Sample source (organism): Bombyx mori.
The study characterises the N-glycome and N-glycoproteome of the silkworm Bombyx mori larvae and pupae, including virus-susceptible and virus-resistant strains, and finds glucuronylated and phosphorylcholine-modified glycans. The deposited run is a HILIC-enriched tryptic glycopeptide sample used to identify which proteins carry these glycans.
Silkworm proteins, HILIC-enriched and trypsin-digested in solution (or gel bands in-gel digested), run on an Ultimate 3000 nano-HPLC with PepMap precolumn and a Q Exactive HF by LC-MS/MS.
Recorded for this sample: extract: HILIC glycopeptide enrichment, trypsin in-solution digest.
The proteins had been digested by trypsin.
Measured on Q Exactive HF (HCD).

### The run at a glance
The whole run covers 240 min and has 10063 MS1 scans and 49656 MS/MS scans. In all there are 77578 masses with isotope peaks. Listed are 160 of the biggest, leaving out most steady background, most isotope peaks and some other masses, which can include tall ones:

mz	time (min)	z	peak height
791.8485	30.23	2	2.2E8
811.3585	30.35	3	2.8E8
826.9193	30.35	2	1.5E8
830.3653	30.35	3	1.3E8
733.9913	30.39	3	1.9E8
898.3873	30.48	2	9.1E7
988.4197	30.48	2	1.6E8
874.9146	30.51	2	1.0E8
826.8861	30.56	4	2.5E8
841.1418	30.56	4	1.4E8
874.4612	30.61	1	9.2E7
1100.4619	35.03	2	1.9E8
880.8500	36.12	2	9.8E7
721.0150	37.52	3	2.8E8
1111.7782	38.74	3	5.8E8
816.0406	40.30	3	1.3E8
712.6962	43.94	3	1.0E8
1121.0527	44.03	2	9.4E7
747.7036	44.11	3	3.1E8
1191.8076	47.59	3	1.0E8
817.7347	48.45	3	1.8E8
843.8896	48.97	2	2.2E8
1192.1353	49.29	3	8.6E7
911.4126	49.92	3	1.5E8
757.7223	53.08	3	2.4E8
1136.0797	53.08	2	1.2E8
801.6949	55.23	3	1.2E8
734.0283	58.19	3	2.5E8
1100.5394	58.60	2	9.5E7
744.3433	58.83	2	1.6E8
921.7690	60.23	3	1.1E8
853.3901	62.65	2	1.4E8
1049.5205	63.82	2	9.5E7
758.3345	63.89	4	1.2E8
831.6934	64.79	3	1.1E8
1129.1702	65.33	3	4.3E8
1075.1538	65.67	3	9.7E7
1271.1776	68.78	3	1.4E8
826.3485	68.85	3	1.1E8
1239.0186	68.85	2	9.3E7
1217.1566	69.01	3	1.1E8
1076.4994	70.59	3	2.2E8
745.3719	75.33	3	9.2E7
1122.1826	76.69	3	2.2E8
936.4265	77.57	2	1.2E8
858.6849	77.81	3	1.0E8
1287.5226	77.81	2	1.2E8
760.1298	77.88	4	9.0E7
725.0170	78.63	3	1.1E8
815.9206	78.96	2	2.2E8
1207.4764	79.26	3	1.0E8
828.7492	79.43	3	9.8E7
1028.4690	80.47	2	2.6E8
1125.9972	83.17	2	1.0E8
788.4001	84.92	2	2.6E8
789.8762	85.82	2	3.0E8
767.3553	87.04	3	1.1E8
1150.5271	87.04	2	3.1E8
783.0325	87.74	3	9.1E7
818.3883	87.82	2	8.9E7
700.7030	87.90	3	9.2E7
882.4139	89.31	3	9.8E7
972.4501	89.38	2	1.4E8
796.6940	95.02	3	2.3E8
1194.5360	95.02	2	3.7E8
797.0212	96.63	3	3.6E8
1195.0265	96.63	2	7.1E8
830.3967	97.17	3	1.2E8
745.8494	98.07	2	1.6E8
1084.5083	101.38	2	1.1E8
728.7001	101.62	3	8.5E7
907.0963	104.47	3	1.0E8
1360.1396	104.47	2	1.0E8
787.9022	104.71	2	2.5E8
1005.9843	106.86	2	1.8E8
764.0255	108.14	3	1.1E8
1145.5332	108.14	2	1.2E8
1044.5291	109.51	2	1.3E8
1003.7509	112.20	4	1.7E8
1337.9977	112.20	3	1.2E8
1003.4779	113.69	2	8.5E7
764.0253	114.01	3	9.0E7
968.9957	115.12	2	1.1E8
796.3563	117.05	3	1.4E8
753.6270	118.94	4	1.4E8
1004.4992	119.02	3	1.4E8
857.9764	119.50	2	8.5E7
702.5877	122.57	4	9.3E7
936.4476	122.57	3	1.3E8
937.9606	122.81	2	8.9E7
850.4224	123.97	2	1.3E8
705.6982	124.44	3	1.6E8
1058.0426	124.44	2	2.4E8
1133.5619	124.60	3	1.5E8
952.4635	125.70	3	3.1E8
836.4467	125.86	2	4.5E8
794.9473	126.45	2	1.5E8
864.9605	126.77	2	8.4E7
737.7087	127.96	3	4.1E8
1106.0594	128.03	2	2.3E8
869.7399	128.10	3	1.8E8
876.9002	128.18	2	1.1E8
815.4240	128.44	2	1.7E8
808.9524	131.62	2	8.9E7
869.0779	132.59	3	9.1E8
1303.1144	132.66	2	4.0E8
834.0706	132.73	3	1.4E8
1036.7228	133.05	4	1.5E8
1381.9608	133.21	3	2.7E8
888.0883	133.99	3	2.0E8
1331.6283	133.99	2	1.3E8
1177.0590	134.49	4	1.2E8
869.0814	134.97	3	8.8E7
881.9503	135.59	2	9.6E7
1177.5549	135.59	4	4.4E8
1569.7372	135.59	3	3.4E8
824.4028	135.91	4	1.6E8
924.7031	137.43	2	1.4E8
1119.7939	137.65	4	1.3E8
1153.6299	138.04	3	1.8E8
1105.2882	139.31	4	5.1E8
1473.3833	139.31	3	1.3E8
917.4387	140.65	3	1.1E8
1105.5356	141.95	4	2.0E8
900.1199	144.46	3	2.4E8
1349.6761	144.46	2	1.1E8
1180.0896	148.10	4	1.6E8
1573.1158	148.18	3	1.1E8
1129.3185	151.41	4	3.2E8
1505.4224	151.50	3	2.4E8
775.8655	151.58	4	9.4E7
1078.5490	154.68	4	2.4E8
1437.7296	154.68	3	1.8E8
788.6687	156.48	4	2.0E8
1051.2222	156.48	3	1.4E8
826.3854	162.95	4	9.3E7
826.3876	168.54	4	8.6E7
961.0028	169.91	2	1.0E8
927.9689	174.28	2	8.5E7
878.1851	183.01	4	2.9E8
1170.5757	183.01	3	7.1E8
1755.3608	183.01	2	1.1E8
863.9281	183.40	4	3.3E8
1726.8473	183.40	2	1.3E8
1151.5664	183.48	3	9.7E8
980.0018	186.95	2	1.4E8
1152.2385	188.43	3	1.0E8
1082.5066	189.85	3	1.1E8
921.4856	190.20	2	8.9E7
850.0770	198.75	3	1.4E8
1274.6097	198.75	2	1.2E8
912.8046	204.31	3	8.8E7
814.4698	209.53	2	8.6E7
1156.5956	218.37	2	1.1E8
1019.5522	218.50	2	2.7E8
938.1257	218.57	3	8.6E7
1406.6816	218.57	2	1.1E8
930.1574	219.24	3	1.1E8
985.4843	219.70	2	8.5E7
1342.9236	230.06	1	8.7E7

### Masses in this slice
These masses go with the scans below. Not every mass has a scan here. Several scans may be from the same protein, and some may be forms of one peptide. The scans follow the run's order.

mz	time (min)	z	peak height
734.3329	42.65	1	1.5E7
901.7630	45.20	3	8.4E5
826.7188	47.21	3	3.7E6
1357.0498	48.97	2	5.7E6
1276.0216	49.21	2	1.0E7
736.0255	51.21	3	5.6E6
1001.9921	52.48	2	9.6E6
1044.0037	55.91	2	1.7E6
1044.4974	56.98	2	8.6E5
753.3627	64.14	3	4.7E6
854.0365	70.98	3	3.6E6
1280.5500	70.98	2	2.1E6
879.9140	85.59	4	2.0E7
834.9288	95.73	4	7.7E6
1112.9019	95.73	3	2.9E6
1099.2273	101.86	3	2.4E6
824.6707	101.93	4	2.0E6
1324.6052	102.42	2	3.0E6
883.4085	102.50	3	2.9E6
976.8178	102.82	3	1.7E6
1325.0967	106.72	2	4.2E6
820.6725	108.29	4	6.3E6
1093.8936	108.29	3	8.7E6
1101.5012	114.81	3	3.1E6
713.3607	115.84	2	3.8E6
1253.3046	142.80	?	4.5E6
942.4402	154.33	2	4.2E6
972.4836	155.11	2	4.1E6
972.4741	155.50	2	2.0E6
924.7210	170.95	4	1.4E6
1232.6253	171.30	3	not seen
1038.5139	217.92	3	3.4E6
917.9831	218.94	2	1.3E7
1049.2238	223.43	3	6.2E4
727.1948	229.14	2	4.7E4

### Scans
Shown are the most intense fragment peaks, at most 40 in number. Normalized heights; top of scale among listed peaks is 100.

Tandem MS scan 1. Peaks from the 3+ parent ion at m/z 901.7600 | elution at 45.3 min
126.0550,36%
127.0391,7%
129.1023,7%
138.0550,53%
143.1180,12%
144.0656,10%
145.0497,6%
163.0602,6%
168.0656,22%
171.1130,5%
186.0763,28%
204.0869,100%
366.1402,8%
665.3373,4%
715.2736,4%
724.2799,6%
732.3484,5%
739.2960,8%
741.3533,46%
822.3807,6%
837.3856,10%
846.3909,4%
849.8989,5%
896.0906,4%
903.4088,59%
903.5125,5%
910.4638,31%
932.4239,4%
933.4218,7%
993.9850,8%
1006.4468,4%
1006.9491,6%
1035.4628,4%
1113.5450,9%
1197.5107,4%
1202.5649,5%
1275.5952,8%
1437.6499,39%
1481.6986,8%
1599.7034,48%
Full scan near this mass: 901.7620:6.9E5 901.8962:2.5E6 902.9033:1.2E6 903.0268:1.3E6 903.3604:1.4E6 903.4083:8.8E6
Putative IDs:
  AVEDNSTPHVQSHVSEHSTAIESNK [possible, 60%]
Fragment assignments: y1-H2O = 129.10 | a2 = 143.12 | b2 = 171.11 | precursor-NH3^3+ = 896.09 | b9-H2O = 933.42 | y18^2+ = 993.99 | y11 = 1202.56

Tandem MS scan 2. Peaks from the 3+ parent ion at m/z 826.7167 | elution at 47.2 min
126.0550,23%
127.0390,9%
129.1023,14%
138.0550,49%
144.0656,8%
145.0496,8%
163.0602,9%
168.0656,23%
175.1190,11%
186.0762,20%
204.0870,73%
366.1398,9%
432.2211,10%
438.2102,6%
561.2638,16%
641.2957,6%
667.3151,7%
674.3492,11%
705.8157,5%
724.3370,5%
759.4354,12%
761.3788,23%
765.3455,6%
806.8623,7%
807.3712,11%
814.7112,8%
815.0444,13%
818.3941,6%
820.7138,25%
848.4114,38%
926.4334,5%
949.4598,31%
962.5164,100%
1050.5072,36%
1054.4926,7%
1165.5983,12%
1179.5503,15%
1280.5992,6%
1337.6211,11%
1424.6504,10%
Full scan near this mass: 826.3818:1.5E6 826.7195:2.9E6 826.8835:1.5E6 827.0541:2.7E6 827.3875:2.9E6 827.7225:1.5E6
Putative IDs:
  ATHQTQGTTQSGTETTSSLEQER [confident, 99%]
Fragment assignments: y1 = 175.12 | y3 = 432.22 | b4 = 438.21 | y4 = 561.26 | b13-H2O^2+ = 641.30 | b6 = 667.32 | y5 = 674.35 | b14-H2O^2+ = 705.82 | b7 = 724.34 | y6 = 761.38 | b15^2+ = 765.35 | b16-H2O^2+ = 806.86 | b8-H2O = 807.37 | precursor-H2O^3+ = 820.71 | y7 = 848.41 | b9 = 926.43 | y8 = 949.46 | y9 = 1050.51 | b10 = 1054.49 | y10 = 1179.55 | y11 = 1280.60 | y12 = 1337.62 | y13 = 1424.65

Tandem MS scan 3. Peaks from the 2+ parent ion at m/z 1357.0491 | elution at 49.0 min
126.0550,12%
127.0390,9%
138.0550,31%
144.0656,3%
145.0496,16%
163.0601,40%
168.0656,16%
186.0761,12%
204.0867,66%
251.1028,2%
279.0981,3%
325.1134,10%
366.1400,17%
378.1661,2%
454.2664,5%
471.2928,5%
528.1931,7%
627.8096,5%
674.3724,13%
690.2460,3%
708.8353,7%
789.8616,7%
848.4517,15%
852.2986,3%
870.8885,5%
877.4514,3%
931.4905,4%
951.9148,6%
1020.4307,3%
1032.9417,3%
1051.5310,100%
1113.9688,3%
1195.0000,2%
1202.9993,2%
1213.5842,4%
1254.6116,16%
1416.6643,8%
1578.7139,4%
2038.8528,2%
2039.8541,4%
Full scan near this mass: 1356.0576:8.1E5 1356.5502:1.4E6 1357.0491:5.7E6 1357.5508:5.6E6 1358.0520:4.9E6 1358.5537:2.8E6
Putative IDs:
  DYVPIN(+1864.63)K [probable, 90%]
Fragment assignments: HexNAc fragment = 138.06 | HexNAc fragment = 144.07 | HexNAc-2H2O = 168.07 | HexNAc-H2O = 186.08 | HexNAc = 204.09 | a2 = 251.10 | b2 = 279.10 | HexHexNAc = 366.14 | b3 = 378.17 | y4-NH3 = 454.27 | y4 = 471.29 | Hex2HexNAc = 528.19 | Y2^2+ = 627.81 | Y3^2+ = 708.84 | Y4^2+ = 789.86 | Y0 = 848.45 | Y5^2+ = 870.89 | Y1 = 1051.53 | Y2 = 1254.61 | Y3 = 1416.66 | Y4 = 1578.71

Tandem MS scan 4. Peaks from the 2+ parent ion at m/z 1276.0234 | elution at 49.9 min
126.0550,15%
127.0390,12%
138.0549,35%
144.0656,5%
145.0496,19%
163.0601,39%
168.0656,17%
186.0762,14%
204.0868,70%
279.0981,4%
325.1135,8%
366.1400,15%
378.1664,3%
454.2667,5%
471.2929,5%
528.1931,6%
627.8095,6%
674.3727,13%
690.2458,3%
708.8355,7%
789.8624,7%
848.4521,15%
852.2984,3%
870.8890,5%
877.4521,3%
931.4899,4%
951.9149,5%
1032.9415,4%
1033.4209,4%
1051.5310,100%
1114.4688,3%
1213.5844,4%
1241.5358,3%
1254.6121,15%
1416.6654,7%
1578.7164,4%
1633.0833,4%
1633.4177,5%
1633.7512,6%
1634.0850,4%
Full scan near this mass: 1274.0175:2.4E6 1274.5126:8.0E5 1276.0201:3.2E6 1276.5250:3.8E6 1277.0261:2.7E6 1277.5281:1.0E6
Putative IDs:
  DYVPIN(+1702.58)K [probable, 90%]
Fragment assignments: HexNAc fragment = 138.05 | HexNAc fragment = 144.07 | HexNAc-2H2O = 168.07 | HexNAc-H2O = 186.08 | HexNAc = 204.09 | b2 = 279.10 | HexHexNAc = 366.14 | b3 = 378.17 | y4-NH3 = 454.27 | y4 = 471.29 | Hex2HexNAc = 528.19 | Y2^2+ = 627.81 | Y3^2+ = 708.84 | Y4^2+ = 789.86 | Y0 = 848.45 | Y5^2+ = 870.89 | Y1 = 1051.53 | Y2 = 1254.61 | Y3 = 1416.67 | Y4 = 1578.72

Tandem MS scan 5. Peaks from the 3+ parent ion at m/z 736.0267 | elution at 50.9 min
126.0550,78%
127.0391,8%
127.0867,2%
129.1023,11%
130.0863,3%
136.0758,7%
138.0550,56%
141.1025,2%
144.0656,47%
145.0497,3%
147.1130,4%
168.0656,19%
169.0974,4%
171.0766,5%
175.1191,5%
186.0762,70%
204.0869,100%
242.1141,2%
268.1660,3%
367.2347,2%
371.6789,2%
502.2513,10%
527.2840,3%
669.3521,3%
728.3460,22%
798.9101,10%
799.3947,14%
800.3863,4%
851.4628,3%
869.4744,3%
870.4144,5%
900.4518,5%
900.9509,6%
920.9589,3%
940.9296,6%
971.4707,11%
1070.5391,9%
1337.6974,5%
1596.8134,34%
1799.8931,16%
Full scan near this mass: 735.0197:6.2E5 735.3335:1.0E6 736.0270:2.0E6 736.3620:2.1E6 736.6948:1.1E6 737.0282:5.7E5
Putative IDs:
  TSAPAVVTAAPEPEEK with O-linked sugar of composition HexNAc3 (+609.238 Da); the site is not settled [probable, 90%]
Fragment assignments: y1-H2O = 129.10 | y1-NH3 = 130.09 | HexNAc fragment = 138.06 | int AP-CO = 141.10 | HexNAc fragment = 144.07 | y1 = 147.11 | HexNAc-2H2O = 168.07 | int AP = 169.10 | b2-H2O = 171.08 | HexNAc-H2O = 186.08 | HexNAc = 204.09 | b3-H2O = 242.11 | int PAV = 268.17 | int PAVV = 367.23 | y4 = 502.25 | b6 = 527.28 | y13^2+ = 669.35 | y6 = 728.35 | Y0^2+ = 798.91 | b10-H2O = 851.46 | b10 = 869.47 | y8 = 870.41 | Y1^2+ = 900.45 | Y1^2+ isotope = 900.95 | y9 = 971.47 | y10 = 1070.54 | y13 = 1337.70 | Y0 = 1596.81 | Y1 = 1799.89

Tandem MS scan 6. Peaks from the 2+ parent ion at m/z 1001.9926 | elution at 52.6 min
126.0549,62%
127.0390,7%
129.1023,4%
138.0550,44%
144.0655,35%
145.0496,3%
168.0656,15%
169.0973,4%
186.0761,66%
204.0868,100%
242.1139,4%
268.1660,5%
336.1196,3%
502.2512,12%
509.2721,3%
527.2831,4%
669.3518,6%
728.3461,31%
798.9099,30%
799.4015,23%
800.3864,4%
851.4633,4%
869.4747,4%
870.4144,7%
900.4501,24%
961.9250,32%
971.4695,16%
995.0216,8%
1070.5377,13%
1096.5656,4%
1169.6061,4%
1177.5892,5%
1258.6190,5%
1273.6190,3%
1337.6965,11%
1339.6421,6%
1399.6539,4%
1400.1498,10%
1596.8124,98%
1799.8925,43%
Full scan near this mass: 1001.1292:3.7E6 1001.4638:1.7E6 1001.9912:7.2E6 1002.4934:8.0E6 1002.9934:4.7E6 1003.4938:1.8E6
Putative IDs:
  TSAPAVVTAAPEPEEK plus O-linked sugar of composition HexNAc2 (+406.159 Da), site not determined [probable, 90%]
Fragment assignments: y1-H2O = 129.10 | HexNAc fragment = 138.06 | HexNAc fragment = 144.07 | HexNAc-2H2O = 168.07 | int AP = 169.10 | HexNAc-H2O = 186.08 | HexNAc = 204.09 | b3-H2O = 242.11 | int PAV = 268.17 | y4 = 502.25 | b6-H2O = 509.27 | b6 = 527.28 | y13^2+ = 669.35 | y6 = 728.35 | Y0^2+ = 798.91 | b10-H2O = 851.46 | b10 = 869.47 | y8 = 870.41 | Y1^2+ = 900.45 | y9 = 971.47 | y10 = 1070.54 | y11 = 1169.61 | y13 = 1337.70 | Y0 = 1596.81 | Y1 = 1799.89

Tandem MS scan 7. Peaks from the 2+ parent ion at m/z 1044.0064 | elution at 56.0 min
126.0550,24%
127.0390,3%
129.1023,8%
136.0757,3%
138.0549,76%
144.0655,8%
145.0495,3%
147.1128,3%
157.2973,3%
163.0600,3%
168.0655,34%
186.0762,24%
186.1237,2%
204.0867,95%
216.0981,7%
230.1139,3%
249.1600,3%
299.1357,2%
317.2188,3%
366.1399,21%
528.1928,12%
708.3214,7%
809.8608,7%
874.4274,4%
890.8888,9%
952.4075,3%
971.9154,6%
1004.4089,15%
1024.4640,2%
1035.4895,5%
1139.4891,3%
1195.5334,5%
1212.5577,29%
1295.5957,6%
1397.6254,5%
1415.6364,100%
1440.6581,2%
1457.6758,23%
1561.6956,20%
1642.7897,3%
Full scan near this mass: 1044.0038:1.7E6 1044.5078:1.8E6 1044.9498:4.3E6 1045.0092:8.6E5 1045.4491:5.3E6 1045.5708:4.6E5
Putative IDs:
  NTTQGKPEELDQNGEEGIK [probable, 90%]
Fragment assignments: y1-H2O = 129.10 | y1 = 147.11 | b2 = 216.10 | b3-H2O = 299.14 | y3 = 317.22 | y8 = 874.43 | precursor-NH3^2+ = 1035.49 | y13-NH3 = 1440.66 | y13 = 1457.68 | y15 = 1642.79

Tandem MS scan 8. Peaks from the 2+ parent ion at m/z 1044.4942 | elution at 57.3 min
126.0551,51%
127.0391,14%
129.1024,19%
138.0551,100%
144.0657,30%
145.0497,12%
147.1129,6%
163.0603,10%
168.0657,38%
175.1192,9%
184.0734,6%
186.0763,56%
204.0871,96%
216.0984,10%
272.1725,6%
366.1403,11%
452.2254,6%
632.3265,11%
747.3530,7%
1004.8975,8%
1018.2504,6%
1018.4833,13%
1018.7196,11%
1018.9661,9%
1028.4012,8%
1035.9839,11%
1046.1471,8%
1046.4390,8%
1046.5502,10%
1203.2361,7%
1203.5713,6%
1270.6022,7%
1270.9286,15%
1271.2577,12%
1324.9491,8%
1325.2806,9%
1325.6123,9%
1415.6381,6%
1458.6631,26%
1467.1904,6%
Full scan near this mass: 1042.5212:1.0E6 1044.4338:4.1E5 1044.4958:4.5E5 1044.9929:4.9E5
Relative to scan 7, this peptide measures about 0.98 Da heavier. The peaks in common include scan 7's b2 and y1. Moved by the same mass: scan 7's y13 to 1458.66.
Putative IDs:
  NTTQGKPEELDQN(+0.98)GEEGIK [likely, 80%]
Fragment assignments: y1-H2O = 129.10 | y1 = 147.11 | b2 = 216.10 | y6 = 632.33 | y7 = 747.35 | precursor-NH3^2+ = 1035.98 | y13 = 1458.66

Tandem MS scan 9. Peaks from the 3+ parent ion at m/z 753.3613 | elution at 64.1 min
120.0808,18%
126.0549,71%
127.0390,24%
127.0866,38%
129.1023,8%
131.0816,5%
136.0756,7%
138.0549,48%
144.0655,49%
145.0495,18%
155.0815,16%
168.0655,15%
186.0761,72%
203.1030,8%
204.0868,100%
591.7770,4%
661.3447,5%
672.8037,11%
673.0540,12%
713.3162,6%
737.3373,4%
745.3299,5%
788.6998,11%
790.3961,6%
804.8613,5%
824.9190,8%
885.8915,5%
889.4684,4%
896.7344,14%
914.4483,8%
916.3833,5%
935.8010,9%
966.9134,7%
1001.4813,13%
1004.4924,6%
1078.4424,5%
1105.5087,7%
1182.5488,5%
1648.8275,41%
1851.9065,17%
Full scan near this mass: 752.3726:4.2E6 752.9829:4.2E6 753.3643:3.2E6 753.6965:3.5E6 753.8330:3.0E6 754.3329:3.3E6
Putative IDs: none found

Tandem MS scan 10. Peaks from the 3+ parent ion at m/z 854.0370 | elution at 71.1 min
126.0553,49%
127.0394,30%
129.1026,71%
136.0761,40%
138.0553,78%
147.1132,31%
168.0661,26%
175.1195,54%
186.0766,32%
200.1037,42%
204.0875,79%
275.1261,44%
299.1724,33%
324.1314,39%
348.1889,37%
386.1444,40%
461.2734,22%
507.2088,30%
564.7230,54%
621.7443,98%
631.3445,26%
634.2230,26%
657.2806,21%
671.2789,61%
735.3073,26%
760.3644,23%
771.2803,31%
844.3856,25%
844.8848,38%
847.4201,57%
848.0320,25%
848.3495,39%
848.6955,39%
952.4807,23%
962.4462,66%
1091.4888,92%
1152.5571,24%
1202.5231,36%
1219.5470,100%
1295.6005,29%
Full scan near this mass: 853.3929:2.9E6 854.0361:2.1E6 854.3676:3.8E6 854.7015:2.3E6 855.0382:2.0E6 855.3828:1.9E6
Putative IDs:
  HHEDDHLEDNVQEDSEVEVER [confident, 99%]
Fragment assignments: y1 = 175.12 | b2 = 275.13 | b6^2+ = 386.14 | b8^2+ = 507.21 | b9^2+ = 564.72 | b10^2+ = 621.74 | y5 = 631.34 | b5 = 634.22 | b11^2+ = 671.28 | b12^2+ = 735.31 | b6 = 771.28 | y7 = 847.42 | precursor-H2O^3+ = 848.03 | y8 = 962.45 | y9 = 1091.49 | y10-NH3 = 1202.52 | y10 = 1219.55
Probable second peptide in the scan: GEHTEAEGGVYDISNK/2 at m/z 853.39, with y1 = 147.11 | b3 = 324.13 | y3 = 348.19 | y4 = 461.27 | y9 = 952.48 | y11 = 1152.56

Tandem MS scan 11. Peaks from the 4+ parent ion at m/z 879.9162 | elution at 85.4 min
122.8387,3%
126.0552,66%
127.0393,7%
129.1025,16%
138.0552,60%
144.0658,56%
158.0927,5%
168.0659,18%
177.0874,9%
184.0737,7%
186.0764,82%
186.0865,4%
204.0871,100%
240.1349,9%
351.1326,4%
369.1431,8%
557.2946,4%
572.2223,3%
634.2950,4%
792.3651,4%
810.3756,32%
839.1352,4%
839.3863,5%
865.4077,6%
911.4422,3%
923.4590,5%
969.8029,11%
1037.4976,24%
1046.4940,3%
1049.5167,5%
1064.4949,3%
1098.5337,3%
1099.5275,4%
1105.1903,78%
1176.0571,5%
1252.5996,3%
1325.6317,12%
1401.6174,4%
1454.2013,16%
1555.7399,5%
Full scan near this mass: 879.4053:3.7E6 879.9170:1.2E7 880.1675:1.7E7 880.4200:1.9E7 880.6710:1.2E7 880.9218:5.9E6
Putative IDs: no confident match

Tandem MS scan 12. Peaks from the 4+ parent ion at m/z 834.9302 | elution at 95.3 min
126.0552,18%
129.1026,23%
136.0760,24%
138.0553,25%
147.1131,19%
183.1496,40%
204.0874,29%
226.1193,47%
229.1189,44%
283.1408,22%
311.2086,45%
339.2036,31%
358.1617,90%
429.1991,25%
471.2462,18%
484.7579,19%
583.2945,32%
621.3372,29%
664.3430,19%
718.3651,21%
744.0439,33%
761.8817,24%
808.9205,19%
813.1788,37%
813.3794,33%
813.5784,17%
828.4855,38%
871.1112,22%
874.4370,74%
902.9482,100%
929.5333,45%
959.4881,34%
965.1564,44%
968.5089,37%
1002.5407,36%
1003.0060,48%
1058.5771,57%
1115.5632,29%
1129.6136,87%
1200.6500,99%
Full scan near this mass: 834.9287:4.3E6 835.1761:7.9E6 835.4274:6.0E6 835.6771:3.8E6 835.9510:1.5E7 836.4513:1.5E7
Putative IDs: not identified

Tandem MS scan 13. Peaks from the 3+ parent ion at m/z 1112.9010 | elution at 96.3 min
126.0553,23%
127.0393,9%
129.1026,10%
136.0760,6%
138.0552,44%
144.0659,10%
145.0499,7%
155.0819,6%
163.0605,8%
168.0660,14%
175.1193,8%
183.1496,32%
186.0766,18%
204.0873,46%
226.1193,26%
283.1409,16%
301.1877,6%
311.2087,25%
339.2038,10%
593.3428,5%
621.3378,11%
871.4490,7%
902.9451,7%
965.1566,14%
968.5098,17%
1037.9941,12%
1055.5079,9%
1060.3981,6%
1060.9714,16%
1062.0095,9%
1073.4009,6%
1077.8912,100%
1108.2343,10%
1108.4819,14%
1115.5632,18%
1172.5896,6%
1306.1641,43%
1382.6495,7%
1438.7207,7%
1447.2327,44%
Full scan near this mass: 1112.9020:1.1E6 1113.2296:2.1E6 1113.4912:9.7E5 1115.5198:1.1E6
Putative IDs:
  AGPIPGQPGLNPQSLGPQSGPGQGAPPH(+57.02)PGQMPR [unlikely, 30%]
  AGPIPGQPGLNPQSLGPQSGPGQGAPPHPGQM(+57.02)PR [unlikely, 5%]
Fragment assignments, taking the likeliest candidate: y1 = 175.12 | b3 = 226.12 | a4 = 311.21 | b4 = 339.20 | a7 = 593.34 | b7 = 621.34

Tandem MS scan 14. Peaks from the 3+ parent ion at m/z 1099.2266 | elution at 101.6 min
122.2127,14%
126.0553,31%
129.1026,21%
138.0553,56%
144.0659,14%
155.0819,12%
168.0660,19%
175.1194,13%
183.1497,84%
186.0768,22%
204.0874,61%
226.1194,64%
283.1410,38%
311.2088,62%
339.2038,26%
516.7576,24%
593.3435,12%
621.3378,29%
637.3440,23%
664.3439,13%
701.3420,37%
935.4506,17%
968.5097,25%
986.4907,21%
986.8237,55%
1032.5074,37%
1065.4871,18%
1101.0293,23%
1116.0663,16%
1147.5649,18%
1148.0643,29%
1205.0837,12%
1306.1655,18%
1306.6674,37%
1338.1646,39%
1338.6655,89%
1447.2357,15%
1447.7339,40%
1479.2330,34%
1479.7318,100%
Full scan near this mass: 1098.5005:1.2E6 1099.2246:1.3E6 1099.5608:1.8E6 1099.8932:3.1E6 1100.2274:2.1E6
Putative IDs:
  AGPIPGQPGLNPQSLGPQSGPGQGAPPHPGQM(+15.99)PR [possible, 55%]
Fragment assignments: y1 = 175.12 | b3 = 226.12 | int PGQ = 283.14 | a4 = 311.21 | b4 = 339.20 | y9^2+ = 516.76 | a7 = 593.34 | b7 = 621.34 | y6-CH4SO = 637.34 | y6 = 701.34 | y8 = 935.45 | y9-CH4SO = 968.51 | y9 = 1032.51 | y23^2+ = 1147.56 | y23^2+ isotope = 1148.06 | y27-CH4SO^2+ = 1306.17 | y27-CH4SO^2+ isotope = 1306.67 | y27^2+ = 1338.16 | y27^2+ isotope = 1338.67 | y30-CH4SO^2+ = 1447.24 | y30-CH4SO^2+ isotope = 1447.73 | y30^2+ = 1479.23 | y30^2+ isotope = 1479.73

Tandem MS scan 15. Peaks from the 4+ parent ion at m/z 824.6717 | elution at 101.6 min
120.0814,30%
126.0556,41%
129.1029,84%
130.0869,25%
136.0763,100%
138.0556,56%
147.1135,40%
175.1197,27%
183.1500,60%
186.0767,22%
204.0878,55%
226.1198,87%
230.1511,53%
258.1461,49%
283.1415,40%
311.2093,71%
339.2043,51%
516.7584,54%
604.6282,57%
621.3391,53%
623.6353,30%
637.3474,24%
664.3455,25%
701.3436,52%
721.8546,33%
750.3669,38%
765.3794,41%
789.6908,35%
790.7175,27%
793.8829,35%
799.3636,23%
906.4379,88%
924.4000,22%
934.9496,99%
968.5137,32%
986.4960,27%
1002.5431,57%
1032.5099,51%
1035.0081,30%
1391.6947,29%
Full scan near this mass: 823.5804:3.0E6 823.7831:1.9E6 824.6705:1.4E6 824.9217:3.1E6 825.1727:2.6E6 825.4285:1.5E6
Putative IDs:
  AGPIPGQPGLNPQSLGPQSGPGQGAPPHPGQM(+15.99)PR [probable, 85%]
Fragment assignments: y1 = 175.12 | b3 = 226.12 | int SLG = 258.15 | int PGQ = 283.14 | a4 = 311.21 | b4 = 339.20 | y9^2+ = 516.76 | y18^3+ = 604.63 | b7 = 621.34 | y19^3+ = 623.64 | y6-CH4SO = 637.35 | y6 = 701.34 | y14^2+ = 721.85 | y15^2+ = 750.37 | y23^3+ = 765.38 | y16^2+ = 793.88 | y18^2+ = 906.44 | y19^2+ = 934.95 | y9-CH4SO = 968.51 | y30^3+ = 986.50 | b11 = 1002.54 | y9 = 1032.51 | y21^2+ = 1035.01

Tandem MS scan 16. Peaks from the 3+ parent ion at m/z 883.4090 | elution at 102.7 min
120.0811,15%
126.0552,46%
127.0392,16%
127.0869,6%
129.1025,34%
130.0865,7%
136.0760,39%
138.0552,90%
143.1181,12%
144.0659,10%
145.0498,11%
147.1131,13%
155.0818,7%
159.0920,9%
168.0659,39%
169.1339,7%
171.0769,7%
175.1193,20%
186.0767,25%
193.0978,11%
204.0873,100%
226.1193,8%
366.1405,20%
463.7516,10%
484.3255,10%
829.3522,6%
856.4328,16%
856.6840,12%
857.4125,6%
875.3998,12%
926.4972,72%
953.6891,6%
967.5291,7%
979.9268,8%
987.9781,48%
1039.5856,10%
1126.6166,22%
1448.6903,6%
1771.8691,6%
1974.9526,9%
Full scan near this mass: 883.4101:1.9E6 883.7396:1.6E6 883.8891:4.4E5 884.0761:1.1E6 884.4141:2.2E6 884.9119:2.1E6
Putative IDs:
  NGC(+57.02)SNLSLPSEEPVIR with an N-glycan of about 876 Da, composition not settled [probable, 90%]
Fragment assignments: HexNAc fragment = 138.06 | HexNAc fragment = 144.07 | HexNAc-2H2O = 168.07 | y1 = 175.12 | HexNAc-H2O = 186.08 | HexNAc = 204.09 | HexHexNAc = 366.14 | y8^2+ = 463.75 | y4 = 484.33 | b8-NH3 = 829.35 | y8 = 926.50 | Y1^2+ = 987.98 | y9 = 1039.59 | y10 = 1126.62 | Y0 = 1771.87 | Y1 = 1974.95

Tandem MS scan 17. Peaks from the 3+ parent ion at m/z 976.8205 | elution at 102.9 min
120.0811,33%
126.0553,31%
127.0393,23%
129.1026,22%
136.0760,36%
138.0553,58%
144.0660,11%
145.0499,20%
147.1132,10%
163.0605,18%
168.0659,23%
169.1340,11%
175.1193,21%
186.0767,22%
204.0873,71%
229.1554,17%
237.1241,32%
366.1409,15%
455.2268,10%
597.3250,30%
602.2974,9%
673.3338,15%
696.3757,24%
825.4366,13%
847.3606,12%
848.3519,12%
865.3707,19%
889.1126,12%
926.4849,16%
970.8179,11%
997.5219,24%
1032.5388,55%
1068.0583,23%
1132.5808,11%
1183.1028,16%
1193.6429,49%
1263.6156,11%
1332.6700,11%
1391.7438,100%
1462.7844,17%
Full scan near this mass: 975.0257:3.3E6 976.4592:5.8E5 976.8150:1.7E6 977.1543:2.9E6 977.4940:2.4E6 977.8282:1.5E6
Putative IDs:
  TYGGNATEAPSGVNFAPTPVATGQSLHQR [probable, 90%]
Fragment assignments: F immonium = 120.08 | Y immonium = 136.08 | y1 = 175.12 | a2 = 237.12 | int PSGVN = 455.23 | y11^2+ = 597.33 | int PSGVNF = 602.30 | y13^2+ = 696.38 | y7 = 825.44 | b9-H2O = 847.36 | b9-NH3 = 848.35 | b9 = 865.37 | y8 = 926.48 | precursor-H2O^3+ = 970.82 | y9 = 997.52 | y20^2+ = 1032.54 | y21^2+ = 1068.06 | y22^2+ = 1132.58 | y23^2+ = 1183.10 | y11 = 1193.64 | y27^2+ = 1332.67 | y13 = 1391.74 | y14 = 1462.78

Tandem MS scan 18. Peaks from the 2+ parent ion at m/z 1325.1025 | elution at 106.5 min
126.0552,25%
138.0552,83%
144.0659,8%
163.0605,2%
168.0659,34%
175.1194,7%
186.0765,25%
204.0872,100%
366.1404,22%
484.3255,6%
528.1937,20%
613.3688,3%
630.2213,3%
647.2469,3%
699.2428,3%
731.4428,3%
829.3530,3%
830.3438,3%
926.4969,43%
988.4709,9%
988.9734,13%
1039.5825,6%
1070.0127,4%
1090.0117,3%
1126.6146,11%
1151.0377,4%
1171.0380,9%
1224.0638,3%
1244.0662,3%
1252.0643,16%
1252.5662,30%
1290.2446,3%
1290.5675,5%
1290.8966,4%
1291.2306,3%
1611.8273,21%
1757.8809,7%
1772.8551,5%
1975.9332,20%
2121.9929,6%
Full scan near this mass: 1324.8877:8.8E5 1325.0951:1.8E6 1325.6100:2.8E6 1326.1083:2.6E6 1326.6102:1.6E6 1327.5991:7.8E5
Putative IDs: unknown

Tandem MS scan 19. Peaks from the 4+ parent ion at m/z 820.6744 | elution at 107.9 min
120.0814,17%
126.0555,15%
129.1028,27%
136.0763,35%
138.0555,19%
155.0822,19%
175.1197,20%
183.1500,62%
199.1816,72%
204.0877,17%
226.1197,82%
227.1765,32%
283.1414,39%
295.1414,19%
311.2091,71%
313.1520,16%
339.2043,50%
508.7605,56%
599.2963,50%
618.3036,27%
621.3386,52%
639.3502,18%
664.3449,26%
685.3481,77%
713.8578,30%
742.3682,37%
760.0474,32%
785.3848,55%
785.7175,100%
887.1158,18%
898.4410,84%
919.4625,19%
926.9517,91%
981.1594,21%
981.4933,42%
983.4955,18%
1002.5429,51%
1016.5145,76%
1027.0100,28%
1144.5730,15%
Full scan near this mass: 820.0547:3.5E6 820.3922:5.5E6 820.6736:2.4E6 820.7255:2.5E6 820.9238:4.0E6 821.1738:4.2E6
Against scan 15, this peptide measures about 15.99 Da lighter. Shared peaks include that scan's b3, b4, b7, b11 and y1. Moved by the same mass, divided by the ion's charge: that scan's y6 to 685.35, y9 to 1016.51, y9^2+ to 508.76, y14^2+ to 713.86, y15^2+ to 742.37.
Putative IDs:
  AGPIPGQPGLNPQSLGPQSGPGQGAPPHPGQMPR [probable, 90%]
Fragment assignments: int GP = 155.08 | y1 = 175.12 | b3 = 226.12 | int PGQ = 283.14 | int PQS-H2O = 295.14 | a4 = 311.21 | int PQS = 313.15 | b4 = 339.20 | y9^2+ = 508.76 | y18^3+ = 599.30 | y19^3+ = 618.30 | b7 = 621.34 | y6 = 685.35 | y14^2+ = 713.86 | y15^2+ = 742.37 | y23^3+ = 760.05 | y27^3+ = 887.12 | y18^2+ = 898.44 | y8 = 919.46 | y19^2+ = 926.95 | y30^3+ = 981.16 | y30^3+ isotope = 981.49 | y20^2+ = 983.50 | b11 = 1002.54 | y9 = 1016.51 | y21^2+ = 1027.01 | y11 = 1144.57

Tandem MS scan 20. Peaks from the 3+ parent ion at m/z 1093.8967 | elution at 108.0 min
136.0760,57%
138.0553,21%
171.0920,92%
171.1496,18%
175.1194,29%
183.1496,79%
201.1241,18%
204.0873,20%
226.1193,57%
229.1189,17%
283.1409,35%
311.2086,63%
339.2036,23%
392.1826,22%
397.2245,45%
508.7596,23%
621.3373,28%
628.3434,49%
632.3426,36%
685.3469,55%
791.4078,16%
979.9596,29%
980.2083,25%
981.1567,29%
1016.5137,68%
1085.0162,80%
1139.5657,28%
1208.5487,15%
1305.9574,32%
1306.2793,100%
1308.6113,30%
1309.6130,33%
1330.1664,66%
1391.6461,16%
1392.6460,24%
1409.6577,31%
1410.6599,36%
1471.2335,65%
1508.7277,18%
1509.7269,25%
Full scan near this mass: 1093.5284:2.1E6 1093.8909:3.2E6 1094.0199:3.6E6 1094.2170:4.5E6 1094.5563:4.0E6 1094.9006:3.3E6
Same neutral mass as scan 19, at another charge and at about the same time. The peaks in common include that scan's b3, b4, b7, y1, y6, y9 and y9^2+.
Putative IDs:
  AGPIPGQPGLNPQSLGPQSGPGQGAPPHPGQMPR [possible, 60%]
Fragment assignments: y1 = 175.12 | b3 = 226.12 | int PGQ = 283.14 | a4 = 311.21 | b4 = 339.20 | y9^2+ = 508.76 | b7 = 621.34 | y6 = 685.35 | y9 = 1016.51 | y23^2+ = 1139.57 | y27^2+ = 1330.17 | y30^2+ = 1471.23

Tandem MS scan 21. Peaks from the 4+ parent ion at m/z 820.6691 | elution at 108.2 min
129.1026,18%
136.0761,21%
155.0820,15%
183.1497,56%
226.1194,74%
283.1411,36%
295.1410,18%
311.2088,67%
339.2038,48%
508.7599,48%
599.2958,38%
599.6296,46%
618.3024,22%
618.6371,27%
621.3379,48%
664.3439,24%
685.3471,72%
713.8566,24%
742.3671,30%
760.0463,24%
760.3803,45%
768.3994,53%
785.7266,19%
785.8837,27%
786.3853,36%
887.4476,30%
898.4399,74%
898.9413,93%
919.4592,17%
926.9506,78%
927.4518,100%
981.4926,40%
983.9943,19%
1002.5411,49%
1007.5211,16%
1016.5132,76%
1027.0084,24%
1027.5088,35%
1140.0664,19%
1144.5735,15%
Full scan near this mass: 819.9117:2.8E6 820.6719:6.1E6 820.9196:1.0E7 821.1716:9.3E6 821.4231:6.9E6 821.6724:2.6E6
The same precursor as scan 19 and at about the same time. Shared peaks include that scan's y14^2+, y15^2+, y18^2+, y18^3+, y19^2+, y19^3+, y21^2+ and y23^3+.
Putative IDs:
  AGPIPGQPGLNPQSLGPQSGPGQGAPPHPGQMPR [probable, 90%]
Fragment assignments: int GP = 155.08 | b3 = 226.12 | int PGQ = 283.14 | a4 = 311.21 | b4 = 339.20 | y9^2+ = 508.76 | y18^3+ = 599.30 | y18^3+ isotope = 599.63 | y19^3+ = 618.30 | y19^3+ isotope = 618.64 | b7 = 621.34 | y6 = 685.35 | y14^2+ = 713.86 | y15^2+ = 742.37 | y23^3+ = 760.05 | y23^3+ isotope = 760.38 | y16^2+ = 785.88 | y16^2+ isotope = 786.39 | y18^2+ = 898.44 | y18^2+ isotope = 898.94 | y8 = 919.46 | y19^2+ = 926.95 | y19^2+ isotope = 927.45 | b11 = 1002.54 | y9 = 1016.51 | y21^2+ = 1027.01 | y21^2+ isotope = 1027.51 | y11 = 1144.57

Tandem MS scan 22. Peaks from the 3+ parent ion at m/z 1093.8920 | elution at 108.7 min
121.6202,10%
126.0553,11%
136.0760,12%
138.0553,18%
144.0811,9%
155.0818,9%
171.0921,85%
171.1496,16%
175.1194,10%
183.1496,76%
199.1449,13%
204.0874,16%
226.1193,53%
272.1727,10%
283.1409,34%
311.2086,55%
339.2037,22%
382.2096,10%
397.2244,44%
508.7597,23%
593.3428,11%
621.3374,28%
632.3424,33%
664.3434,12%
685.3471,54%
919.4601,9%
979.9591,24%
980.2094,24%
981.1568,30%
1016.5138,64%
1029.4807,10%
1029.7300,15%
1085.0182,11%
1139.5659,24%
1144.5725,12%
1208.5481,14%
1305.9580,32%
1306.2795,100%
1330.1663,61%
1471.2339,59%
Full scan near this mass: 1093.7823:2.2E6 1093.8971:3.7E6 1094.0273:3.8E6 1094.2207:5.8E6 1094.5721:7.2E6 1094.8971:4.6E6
Same neutral mass as scan 21, in a different charge state and at about the same time. Recurring here: scan 21's b3, b4, b7, y6, y8, y9, y9^2+ and y11.
Putative IDs:
  AGPIPGQPGLNPQSLGPQSGPGQGAPPHPGQMPR [probable, 90%]
Fragment assignments: y1 = 175.12 | b3 = 226.12 | y2 = 272.17 | int PGQ = 283.14 | a4 = 311.21 | b4 = 339.20 | int PGLN = 382.21 | y9^2+ = 508.76 | a7 = 593.34 | b7 = 621.34 | y6 = 685.35 | y8 = 919.46 | y9 = 1016.51 | y23^2+ = 1139.57 | y11 = 1144.57 | y27^2+ = 1330.17 | y30^2+ = 1471.23

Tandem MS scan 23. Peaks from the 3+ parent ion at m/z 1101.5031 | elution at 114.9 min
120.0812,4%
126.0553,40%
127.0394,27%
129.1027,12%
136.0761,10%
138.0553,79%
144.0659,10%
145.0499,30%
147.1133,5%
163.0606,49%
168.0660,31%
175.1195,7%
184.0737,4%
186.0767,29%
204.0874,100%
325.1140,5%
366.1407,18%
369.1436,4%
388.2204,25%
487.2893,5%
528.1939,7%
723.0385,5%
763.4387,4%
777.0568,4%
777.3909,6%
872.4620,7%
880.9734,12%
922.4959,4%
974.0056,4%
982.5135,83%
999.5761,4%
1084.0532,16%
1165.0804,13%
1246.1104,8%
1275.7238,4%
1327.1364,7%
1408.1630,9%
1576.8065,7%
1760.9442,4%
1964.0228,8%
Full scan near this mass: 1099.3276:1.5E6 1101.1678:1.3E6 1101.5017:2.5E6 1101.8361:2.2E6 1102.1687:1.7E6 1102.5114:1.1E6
Putative IDs:
  NNGSIYLHVYIVPSGK with an N-glycan of about 1541 Da, composition not settled, taking the precursor as the M+1 isotope peak [probable, 90%]
Fragment assignments: y1-H2O = 129.10 | Y immonium = 136.08 | HexNAc fragment = 138.06 | HexNAc fragment = 144.07 | y1 = 147.11 | HexNAc-2H2O = 168.07 | HexNAc-H2O = 186.08 | HexNAc = 204.09 | HexHexNAc = 366.14 | y4 = 388.22 | y5 = 487.29 | Hex2HexNAc = 528.19 | Y2^3+ = 723.04 | y7 = 763.44 | Y3^3+ = 777.06 | Y3^3+ isotope = 777.39 | Y0^2+ = 880.97 | Y1^2+ = 982.51 | Y2^2+ = 1084.05 | Y3^2+ = 1165.08 | Y4^2+ = 1246.11 | y11 = 1275.72 | Y5^2+ = 1327.14 | Y0 = 1760.94 | Y1 = 1964.02

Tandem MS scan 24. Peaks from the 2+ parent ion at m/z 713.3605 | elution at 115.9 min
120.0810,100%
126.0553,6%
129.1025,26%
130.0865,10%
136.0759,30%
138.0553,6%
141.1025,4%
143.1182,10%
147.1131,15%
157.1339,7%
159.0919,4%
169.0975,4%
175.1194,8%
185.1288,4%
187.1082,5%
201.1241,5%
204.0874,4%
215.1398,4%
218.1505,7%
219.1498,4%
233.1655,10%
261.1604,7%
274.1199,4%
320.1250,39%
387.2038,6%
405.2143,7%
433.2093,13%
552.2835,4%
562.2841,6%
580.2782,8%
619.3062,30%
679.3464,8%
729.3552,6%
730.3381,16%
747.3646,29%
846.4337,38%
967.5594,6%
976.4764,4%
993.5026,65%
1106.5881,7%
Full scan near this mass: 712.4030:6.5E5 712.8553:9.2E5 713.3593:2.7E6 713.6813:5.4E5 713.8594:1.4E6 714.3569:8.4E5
Putative IDs:
  GDFIFVQGSQEAK [confident, 99%]
Fragment assignments: F immonium = 120.08 | y1-H2O = 129.10 | y1-NH3 = 130.09 | y1 = 147.11 | y2-NH3 = 201.12 | y2 = 218.15 | int FI-CO = 233.17 | int FI = 261.16 | b3 = 320.13 | a4 = 405.21 | b4 = 433.21 | a5 = 552.28 | y5 = 562.28 | b5 = 580.28 | y6 = 619.31 | b6 = 679.35 | y7-H2O = 729.36 | y7-NH3 = 730.34 | y7 = 747.36 | y8 = 846.43 | y9-NH3 = 976.48 | y9 = 993.50 | y10 = 1106.59

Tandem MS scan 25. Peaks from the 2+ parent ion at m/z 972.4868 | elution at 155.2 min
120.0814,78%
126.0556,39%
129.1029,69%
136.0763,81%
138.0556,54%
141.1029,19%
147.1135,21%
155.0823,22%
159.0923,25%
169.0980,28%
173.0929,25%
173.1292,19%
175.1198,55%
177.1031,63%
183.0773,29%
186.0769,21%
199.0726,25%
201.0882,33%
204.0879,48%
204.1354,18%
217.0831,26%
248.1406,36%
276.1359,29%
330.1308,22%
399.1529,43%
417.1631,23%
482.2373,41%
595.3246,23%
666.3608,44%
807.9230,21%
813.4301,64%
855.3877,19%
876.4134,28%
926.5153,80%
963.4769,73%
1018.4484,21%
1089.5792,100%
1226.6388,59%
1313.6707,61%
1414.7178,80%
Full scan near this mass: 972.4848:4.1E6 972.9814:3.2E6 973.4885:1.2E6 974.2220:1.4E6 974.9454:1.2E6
Putative IDs:
  EAESITSHYLFALGSYR [confident, 99%]
Fragment assignments: F immonium = 120.08 | Y immonium = 136.08 | a2 = 173.09 | y1 = 175.12 | b2-H2O = 183.08 | int ES-H2O = 199.07 | b2 = 201.09 | int ES = 217.08 | b3 = 330.13 | b4-H2O = 399.15 | b4 = 417.16 | y4 = 482.24 | y5 = 595.32 | y6 = 666.36 | y14^2+ = 807.92 | y7 = 813.43 | b8 = 855.39 | y8 = 926.52 | precursor-H2O^2+ = 963.48 | b9 = 1018.45 | y9 = 1089.58 | y10 = 1226.64 | y11 = 1313.67 | y12 = 1414.72

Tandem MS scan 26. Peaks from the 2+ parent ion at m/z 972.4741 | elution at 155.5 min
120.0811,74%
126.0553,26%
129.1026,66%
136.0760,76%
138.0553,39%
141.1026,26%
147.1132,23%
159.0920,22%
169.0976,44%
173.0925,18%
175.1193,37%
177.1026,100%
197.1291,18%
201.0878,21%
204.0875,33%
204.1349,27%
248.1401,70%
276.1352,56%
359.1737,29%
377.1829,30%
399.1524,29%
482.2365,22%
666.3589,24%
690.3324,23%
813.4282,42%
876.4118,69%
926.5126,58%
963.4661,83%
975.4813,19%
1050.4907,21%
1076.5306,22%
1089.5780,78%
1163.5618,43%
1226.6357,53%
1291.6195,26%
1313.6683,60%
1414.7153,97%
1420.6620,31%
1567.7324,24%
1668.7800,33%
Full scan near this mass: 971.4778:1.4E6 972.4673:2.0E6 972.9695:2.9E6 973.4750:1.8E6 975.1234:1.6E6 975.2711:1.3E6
Same precursor as scan 25 and at about the same time. Recurring here: scan 25's y4, y6, y7, y8, y9, y10, y11 and y12.
Putative IDs:
  EAESITSHYLFALGSYR [confident, 99%]
Fragment assignments: F immonium = 120.08 | Y immonium = 136.08 | a2 = 173.09 | y1 = 175.12 | b2 = 201.09 | b4-H2O = 399.15 | y4 = 482.24 | y6 = 666.36 | y7 = 813.43 | y8 = 926.51 | y9 = 1089.58 | y10 = 1226.64 | y11 = 1313.67 | y12 = 1414.72

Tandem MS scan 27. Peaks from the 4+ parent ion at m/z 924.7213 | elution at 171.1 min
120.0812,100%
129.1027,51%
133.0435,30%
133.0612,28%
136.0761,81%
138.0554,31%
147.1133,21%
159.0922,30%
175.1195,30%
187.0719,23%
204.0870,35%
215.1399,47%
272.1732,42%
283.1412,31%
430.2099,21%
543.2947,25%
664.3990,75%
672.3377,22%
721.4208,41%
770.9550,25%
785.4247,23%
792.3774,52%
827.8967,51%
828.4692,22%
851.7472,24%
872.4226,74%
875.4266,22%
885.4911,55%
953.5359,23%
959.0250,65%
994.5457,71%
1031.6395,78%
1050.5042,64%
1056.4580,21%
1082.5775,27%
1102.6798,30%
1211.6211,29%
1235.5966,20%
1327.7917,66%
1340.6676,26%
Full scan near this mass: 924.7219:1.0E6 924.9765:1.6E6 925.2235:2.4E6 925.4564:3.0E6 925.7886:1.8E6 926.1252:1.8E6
Putative IDs:
  EIPANFIYEDEQC(+57.02)VAFNDVNPQAPTHVLVIPR [probable, 90%]
Fragment assignments: F immonium = 120.08 | C(cam) immonium = 133.04 | Y immonium = 136.08 | y1 = 175.12 | a2 = 215.14 | y2 = 272.17 | int PAN = 283.14 | int PANF = 430.21 | int PANFI = 543.29 | y12^2+ = 664.40 | b6 = 672.34 | y13^2+ = 721.42 | y14^2+ = 770.96 | b7 = 785.42 | y15^2+ = 828.47 | y16^2+ = 885.49 | y17^2+ = 959.03 | y18^2+ = 994.55 | y9 = 1031.64 | y10 = 1102.68 | y12 = 1327.79

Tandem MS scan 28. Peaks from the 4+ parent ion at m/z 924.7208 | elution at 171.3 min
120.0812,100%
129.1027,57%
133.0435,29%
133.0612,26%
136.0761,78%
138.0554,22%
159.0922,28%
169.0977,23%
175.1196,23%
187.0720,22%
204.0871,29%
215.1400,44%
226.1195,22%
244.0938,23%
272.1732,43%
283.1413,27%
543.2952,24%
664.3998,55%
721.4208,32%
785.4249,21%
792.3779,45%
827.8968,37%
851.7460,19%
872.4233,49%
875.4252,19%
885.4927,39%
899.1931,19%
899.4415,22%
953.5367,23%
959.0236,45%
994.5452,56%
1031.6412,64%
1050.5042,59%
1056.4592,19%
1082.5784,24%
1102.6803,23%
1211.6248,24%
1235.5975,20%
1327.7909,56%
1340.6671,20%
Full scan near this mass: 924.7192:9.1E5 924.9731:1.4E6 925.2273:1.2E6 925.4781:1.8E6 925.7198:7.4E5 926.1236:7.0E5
Same precursor as scan 27 and at about the same time. The peaks in common include that scan's y9, y10, y12, y12^2+, y13^2+, y16^2+, y17^2+ and y18^2+.
Putative IDs:
  EIPANFIYEDEQC(+57.02)VAFNDVNPQAPTHVLVIPR [probable, 90%]
Fragment assignments: F immonium = 120.08 | C(cam) immonium = 133.04 | Y immonium = 136.08 | int PA = 169.10 | y1 = 175.12 | a2 = 215.14 | int PQ = 226.12 | y2 = 272.17 | int PAN = 283.14 | int PANFI = 543.30 | y12^2+ = 664.40 | y13^2+ = 721.42 | b7 = 785.42 | y16^2+ = 885.49 | y17^2+ = 959.02 | y18^2+ = 994.55 | y9 = 1031.64 | y10 = 1102.68 | y12 = 1327.79

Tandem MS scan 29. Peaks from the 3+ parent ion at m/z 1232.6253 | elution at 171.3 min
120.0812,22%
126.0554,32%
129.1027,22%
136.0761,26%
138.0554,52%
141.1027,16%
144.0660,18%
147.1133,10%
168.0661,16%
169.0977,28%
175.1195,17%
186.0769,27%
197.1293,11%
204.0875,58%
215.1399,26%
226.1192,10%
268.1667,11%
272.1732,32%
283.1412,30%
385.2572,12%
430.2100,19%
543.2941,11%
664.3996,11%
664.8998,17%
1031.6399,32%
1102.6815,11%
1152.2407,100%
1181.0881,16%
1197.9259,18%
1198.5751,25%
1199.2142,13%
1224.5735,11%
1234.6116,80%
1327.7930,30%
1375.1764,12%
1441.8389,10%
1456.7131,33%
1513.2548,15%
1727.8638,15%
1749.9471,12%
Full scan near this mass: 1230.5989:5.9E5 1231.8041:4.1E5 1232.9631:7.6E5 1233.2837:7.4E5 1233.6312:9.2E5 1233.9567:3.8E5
Same neutral mass as scan 28, in a different charge state and at about the same time. Recurring here: scan 28's y1, y2, y9, y10, y12 and y12^2+.
Putative IDs:
  EIPANFIYEDEQC(+57.02)VAFNDVNPQAPTHVLVIPR [possible, 60%]
Fragment assignments: F immonium = 120.08 | Y immonium = 136.08 | y1 = 175.12 | a2 = 215.14 | y2 = 272.17 | int PAN = 283.14 | y3 = 385.26 | int PANF = 430.21 | int PANFI = 543.29 | y12^2+ = 664.40 | y12^2+ isotope = 664.90 | y9 = 1031.64 | y10 = 1102.68 | y12 = 1327.79 | y13 = 1441.84

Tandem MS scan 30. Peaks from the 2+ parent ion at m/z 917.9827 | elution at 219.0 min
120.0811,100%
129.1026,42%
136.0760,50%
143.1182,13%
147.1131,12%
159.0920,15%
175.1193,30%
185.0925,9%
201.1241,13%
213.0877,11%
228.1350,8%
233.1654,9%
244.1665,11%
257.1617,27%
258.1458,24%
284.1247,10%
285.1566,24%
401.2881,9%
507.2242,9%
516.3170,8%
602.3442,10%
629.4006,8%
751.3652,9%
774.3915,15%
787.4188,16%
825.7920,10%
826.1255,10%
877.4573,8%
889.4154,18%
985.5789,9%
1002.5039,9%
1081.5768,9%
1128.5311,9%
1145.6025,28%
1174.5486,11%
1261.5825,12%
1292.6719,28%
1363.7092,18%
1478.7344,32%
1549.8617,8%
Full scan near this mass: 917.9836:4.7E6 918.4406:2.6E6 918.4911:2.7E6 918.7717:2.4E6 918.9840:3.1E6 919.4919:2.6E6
Putative IDs:
  SGLVDAFC(+57.02)ENILDIIR [confident, 99%]
Fragment assignments: F immonium = 120.08 | y1 = 175.12 | int NI = 228.14 | b3 = 258.15 | y3 = 401.29 | y4 = 516.32 | y5 = 629.40 | y8 = 985.58 | y9 = 1145.60 | y10 = 1292.67 | y11 = 1363.71 | y12 = 1478.73

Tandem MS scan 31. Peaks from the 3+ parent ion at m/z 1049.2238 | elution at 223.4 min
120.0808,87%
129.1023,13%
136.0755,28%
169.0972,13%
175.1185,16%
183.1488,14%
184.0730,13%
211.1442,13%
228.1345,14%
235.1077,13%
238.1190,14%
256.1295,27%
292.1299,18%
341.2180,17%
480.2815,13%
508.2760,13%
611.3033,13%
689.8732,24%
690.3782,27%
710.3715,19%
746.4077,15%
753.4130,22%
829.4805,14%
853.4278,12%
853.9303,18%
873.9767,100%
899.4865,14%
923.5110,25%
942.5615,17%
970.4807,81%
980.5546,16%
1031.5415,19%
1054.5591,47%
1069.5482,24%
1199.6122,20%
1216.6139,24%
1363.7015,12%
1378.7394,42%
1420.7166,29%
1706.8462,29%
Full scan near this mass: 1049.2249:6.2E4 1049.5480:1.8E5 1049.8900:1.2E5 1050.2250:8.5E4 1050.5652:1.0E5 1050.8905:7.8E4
Putative IDs:
  SPTFVILALSGFFTMLGFFVPYMYIQR [probable, 90%]
Fragment assignments: F immonium = 120.08 | Y immonium = 136.08 | y1 = 175.12 | int SGF = 292.13 | y5 = 710.37 | b8 = 829.48 | b9 = 942.56 | y7 = 970.48 | y8 = 1069.55 | y9 = 1216.61 | y10 = 1363.70 | y11 = 1420.72

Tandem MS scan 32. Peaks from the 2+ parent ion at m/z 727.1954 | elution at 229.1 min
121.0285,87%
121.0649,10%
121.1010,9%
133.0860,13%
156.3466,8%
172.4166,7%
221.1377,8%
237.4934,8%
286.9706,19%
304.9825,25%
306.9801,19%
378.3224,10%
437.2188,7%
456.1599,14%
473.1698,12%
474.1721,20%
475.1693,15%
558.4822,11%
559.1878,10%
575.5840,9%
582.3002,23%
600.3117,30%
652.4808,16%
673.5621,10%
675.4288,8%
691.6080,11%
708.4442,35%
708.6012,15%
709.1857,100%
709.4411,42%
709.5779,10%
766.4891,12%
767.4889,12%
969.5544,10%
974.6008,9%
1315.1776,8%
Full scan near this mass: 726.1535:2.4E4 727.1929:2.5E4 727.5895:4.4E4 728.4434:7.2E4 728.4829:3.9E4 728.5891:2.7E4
Putative IDs: not identified

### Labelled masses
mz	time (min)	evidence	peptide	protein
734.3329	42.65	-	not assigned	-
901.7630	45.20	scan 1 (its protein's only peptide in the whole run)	AVEDNSTPHVQSHVSEHSTAIESNK (uncertain)	Uncharacterized protein (A0A8R1WKK7), if the peptide is right (rests on one peptide)
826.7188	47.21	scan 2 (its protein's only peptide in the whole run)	ATHQTQGTTQSGTETTSSLEQER	Myotubularin-related protein 13 (A0A8R2M1F0) (rests on one peptide)
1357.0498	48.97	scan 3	DYVPIN(+1864.63)K	Uncharacterized protein (A0A8R2DLR1)
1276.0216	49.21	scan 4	DYVPIN(+1702.58)K	Uncharacterized protein (A0A8R2DLR1)
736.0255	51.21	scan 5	TSAPAVVTAAPEPEEK + O-linked sugar of composition HexNAc3 (+609.238 Da) (site open)	SHSP domain-containing protein (A0A8R2LV58)
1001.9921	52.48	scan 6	TSAPAVVTAAPEPEEK plus O-linked sugar of composition HexNAc2 (+406.159 Da), site not determined	SHSP domain-containing protein (A0A8R2LV58)
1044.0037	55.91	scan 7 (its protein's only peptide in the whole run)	NTTQGKPEELDQNGEEGIK	K Homology domain-containing protein (A0A8R2R0Y5) (rests on one peptide)
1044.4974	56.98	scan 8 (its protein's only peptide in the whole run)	NTTQGKPEELDQN(+0.98)GEEGIK (uncertain)	K Homology domain-containing protein (A0A8R2R0Y5), if the peptide is right (rests on one peptide)
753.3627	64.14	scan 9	not assigned	-
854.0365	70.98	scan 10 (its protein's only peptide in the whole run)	HHEDDHLEDNVQEDSEVEVER	Aspartyl/asparaginy/proline hydroxylase domain-containing protein (A0A8R2C9D5) (rests on one peptide)
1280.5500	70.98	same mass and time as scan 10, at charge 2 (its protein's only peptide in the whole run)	HHEDDHLEDNVQEDSEVEVER	Aspartyl/asparaginy/proline hydroxylase domain-containing protein (A0A8R2C9D5) (rests on one peptide)
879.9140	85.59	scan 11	not assigned	-
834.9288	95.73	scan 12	not assigned	-
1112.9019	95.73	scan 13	AGPIPGQPGLNPQSLGPQSGPGQGAPPH(+57.02)PGQMPR (only a guess)	Protein transport protein Sec24C (A0A8R2M7N2), if the peptide is right
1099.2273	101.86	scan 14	AGPIPGQPGLNPQSLGPQSGPGQGAPPHPGQM(+15.99)PR (uncertain)	Protein transport protein Sec24C (A0A8R2M7N2), if the peptide is right
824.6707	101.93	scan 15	AGPIPGQPGLNPQSLGPQSGPGQGAPPHPGQM(+15.99)PR	Protein transport protein Sec24C (A0A8R2M7N2)
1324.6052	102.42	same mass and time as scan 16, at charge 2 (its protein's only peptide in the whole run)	NGC(+57.02)SNLSLPSEEPVIR plus an N-glycan near 876 Da; its composition is open	Uncharacterized protein (A0A8R2M8Z2) (rests on one peptide)
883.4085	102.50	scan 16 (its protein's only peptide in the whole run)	NGC(+57.02)SNLSLPSEEPVIR with an N-glycan of about 876 Da, composition not settled	Uncharacterized protein (A0A8R2M8Z2) (rests on one peptide)
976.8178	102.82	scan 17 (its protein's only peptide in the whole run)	TYGGNATEAPSGVNFAPTPVATGQSLHQR	Uncharacterized protein (A0A8R2M196) (rests on one peptide)
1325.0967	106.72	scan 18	not assigned	-
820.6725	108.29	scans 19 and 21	AGPIPGQPGLNPQSLGPQSGPGQGAPPHPGQMPR	Protein transport protein Sec24C (A0A8R2M7N2)
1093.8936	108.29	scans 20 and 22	AGPIPGQPGLNPQSLGPQSGPGQGAPPHPGQMPR	Protein transport protein Sec24C (A0A8R2M7N2)
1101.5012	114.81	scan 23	NNGSIYLHVYIVPSGK carrying about 1541 Da of N-glycan of unsettled composition, taking the precursor as the M+1 isotope peak	Uncharacterized protein (A0A8R2DLR1)
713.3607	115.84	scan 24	GDFIFVQGSQEAK	SHSP domain-containing protein (A0A8R2LV58)
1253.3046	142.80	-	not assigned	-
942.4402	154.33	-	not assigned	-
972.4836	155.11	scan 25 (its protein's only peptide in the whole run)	EAESITSHYLFALGSYR	ER lumen protein-retaining receptor (Q2F604) (rests on one peptide)
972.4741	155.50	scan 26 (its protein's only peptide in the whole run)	EAESITSHYLFALGSYR	ER lumen protein-retaining receptor (Q2F604) (rests on one peptide)
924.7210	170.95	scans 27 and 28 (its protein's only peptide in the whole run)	EIPANFIYEDEQC(+57.02)VAFNDVNPQAPTHVLVIPR	Protein kinase c inhibitor (Q5I2D2) (rests on one peptide)
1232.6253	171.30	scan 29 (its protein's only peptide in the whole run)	EIPANFIYEDEQC(+57.02)VAFNDVNPQAPTHVLVIPR (uncertain)	Protein kinase c inhibitor (Q5I2D2), if the peptide is right (rests on one peptide)
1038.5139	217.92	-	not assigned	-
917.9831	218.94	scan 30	SGLVDAFC(+57.02)ENILDIIR	Protein transport protein Sec24C (A0A8R2M7N2)
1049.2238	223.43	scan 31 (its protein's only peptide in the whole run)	SPTFVILALSGFFTMLGFFVPYMYIQR	Major facilitator superfamily (MFS) profile domain-containing protein (A0A8R2AUR7) (rests on one peptide)
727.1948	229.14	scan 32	not assigned	-

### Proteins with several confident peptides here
- Scans 3, 4 and 23: 2 peptides of Uncharacterized protein (A0A8R2DLR1). These scans cover residues 169-184 and 298-304 of its 637 residues.
- Scans 5, 6 and 24: 2 peptides of SHSP domain-containing protein (A0A8R2LV58). These scans cover residues 98-110 and 199-214 of its 241 residues.
- Scans 15, 19, 21, 22 and 30: 2 peptides of Protein transport protein Sec24C (A0A8R2M7N2). These scans cover residues 211-244 and 685-700 of its 1260 residues. Scans 13, 14 and 20 may belong here too.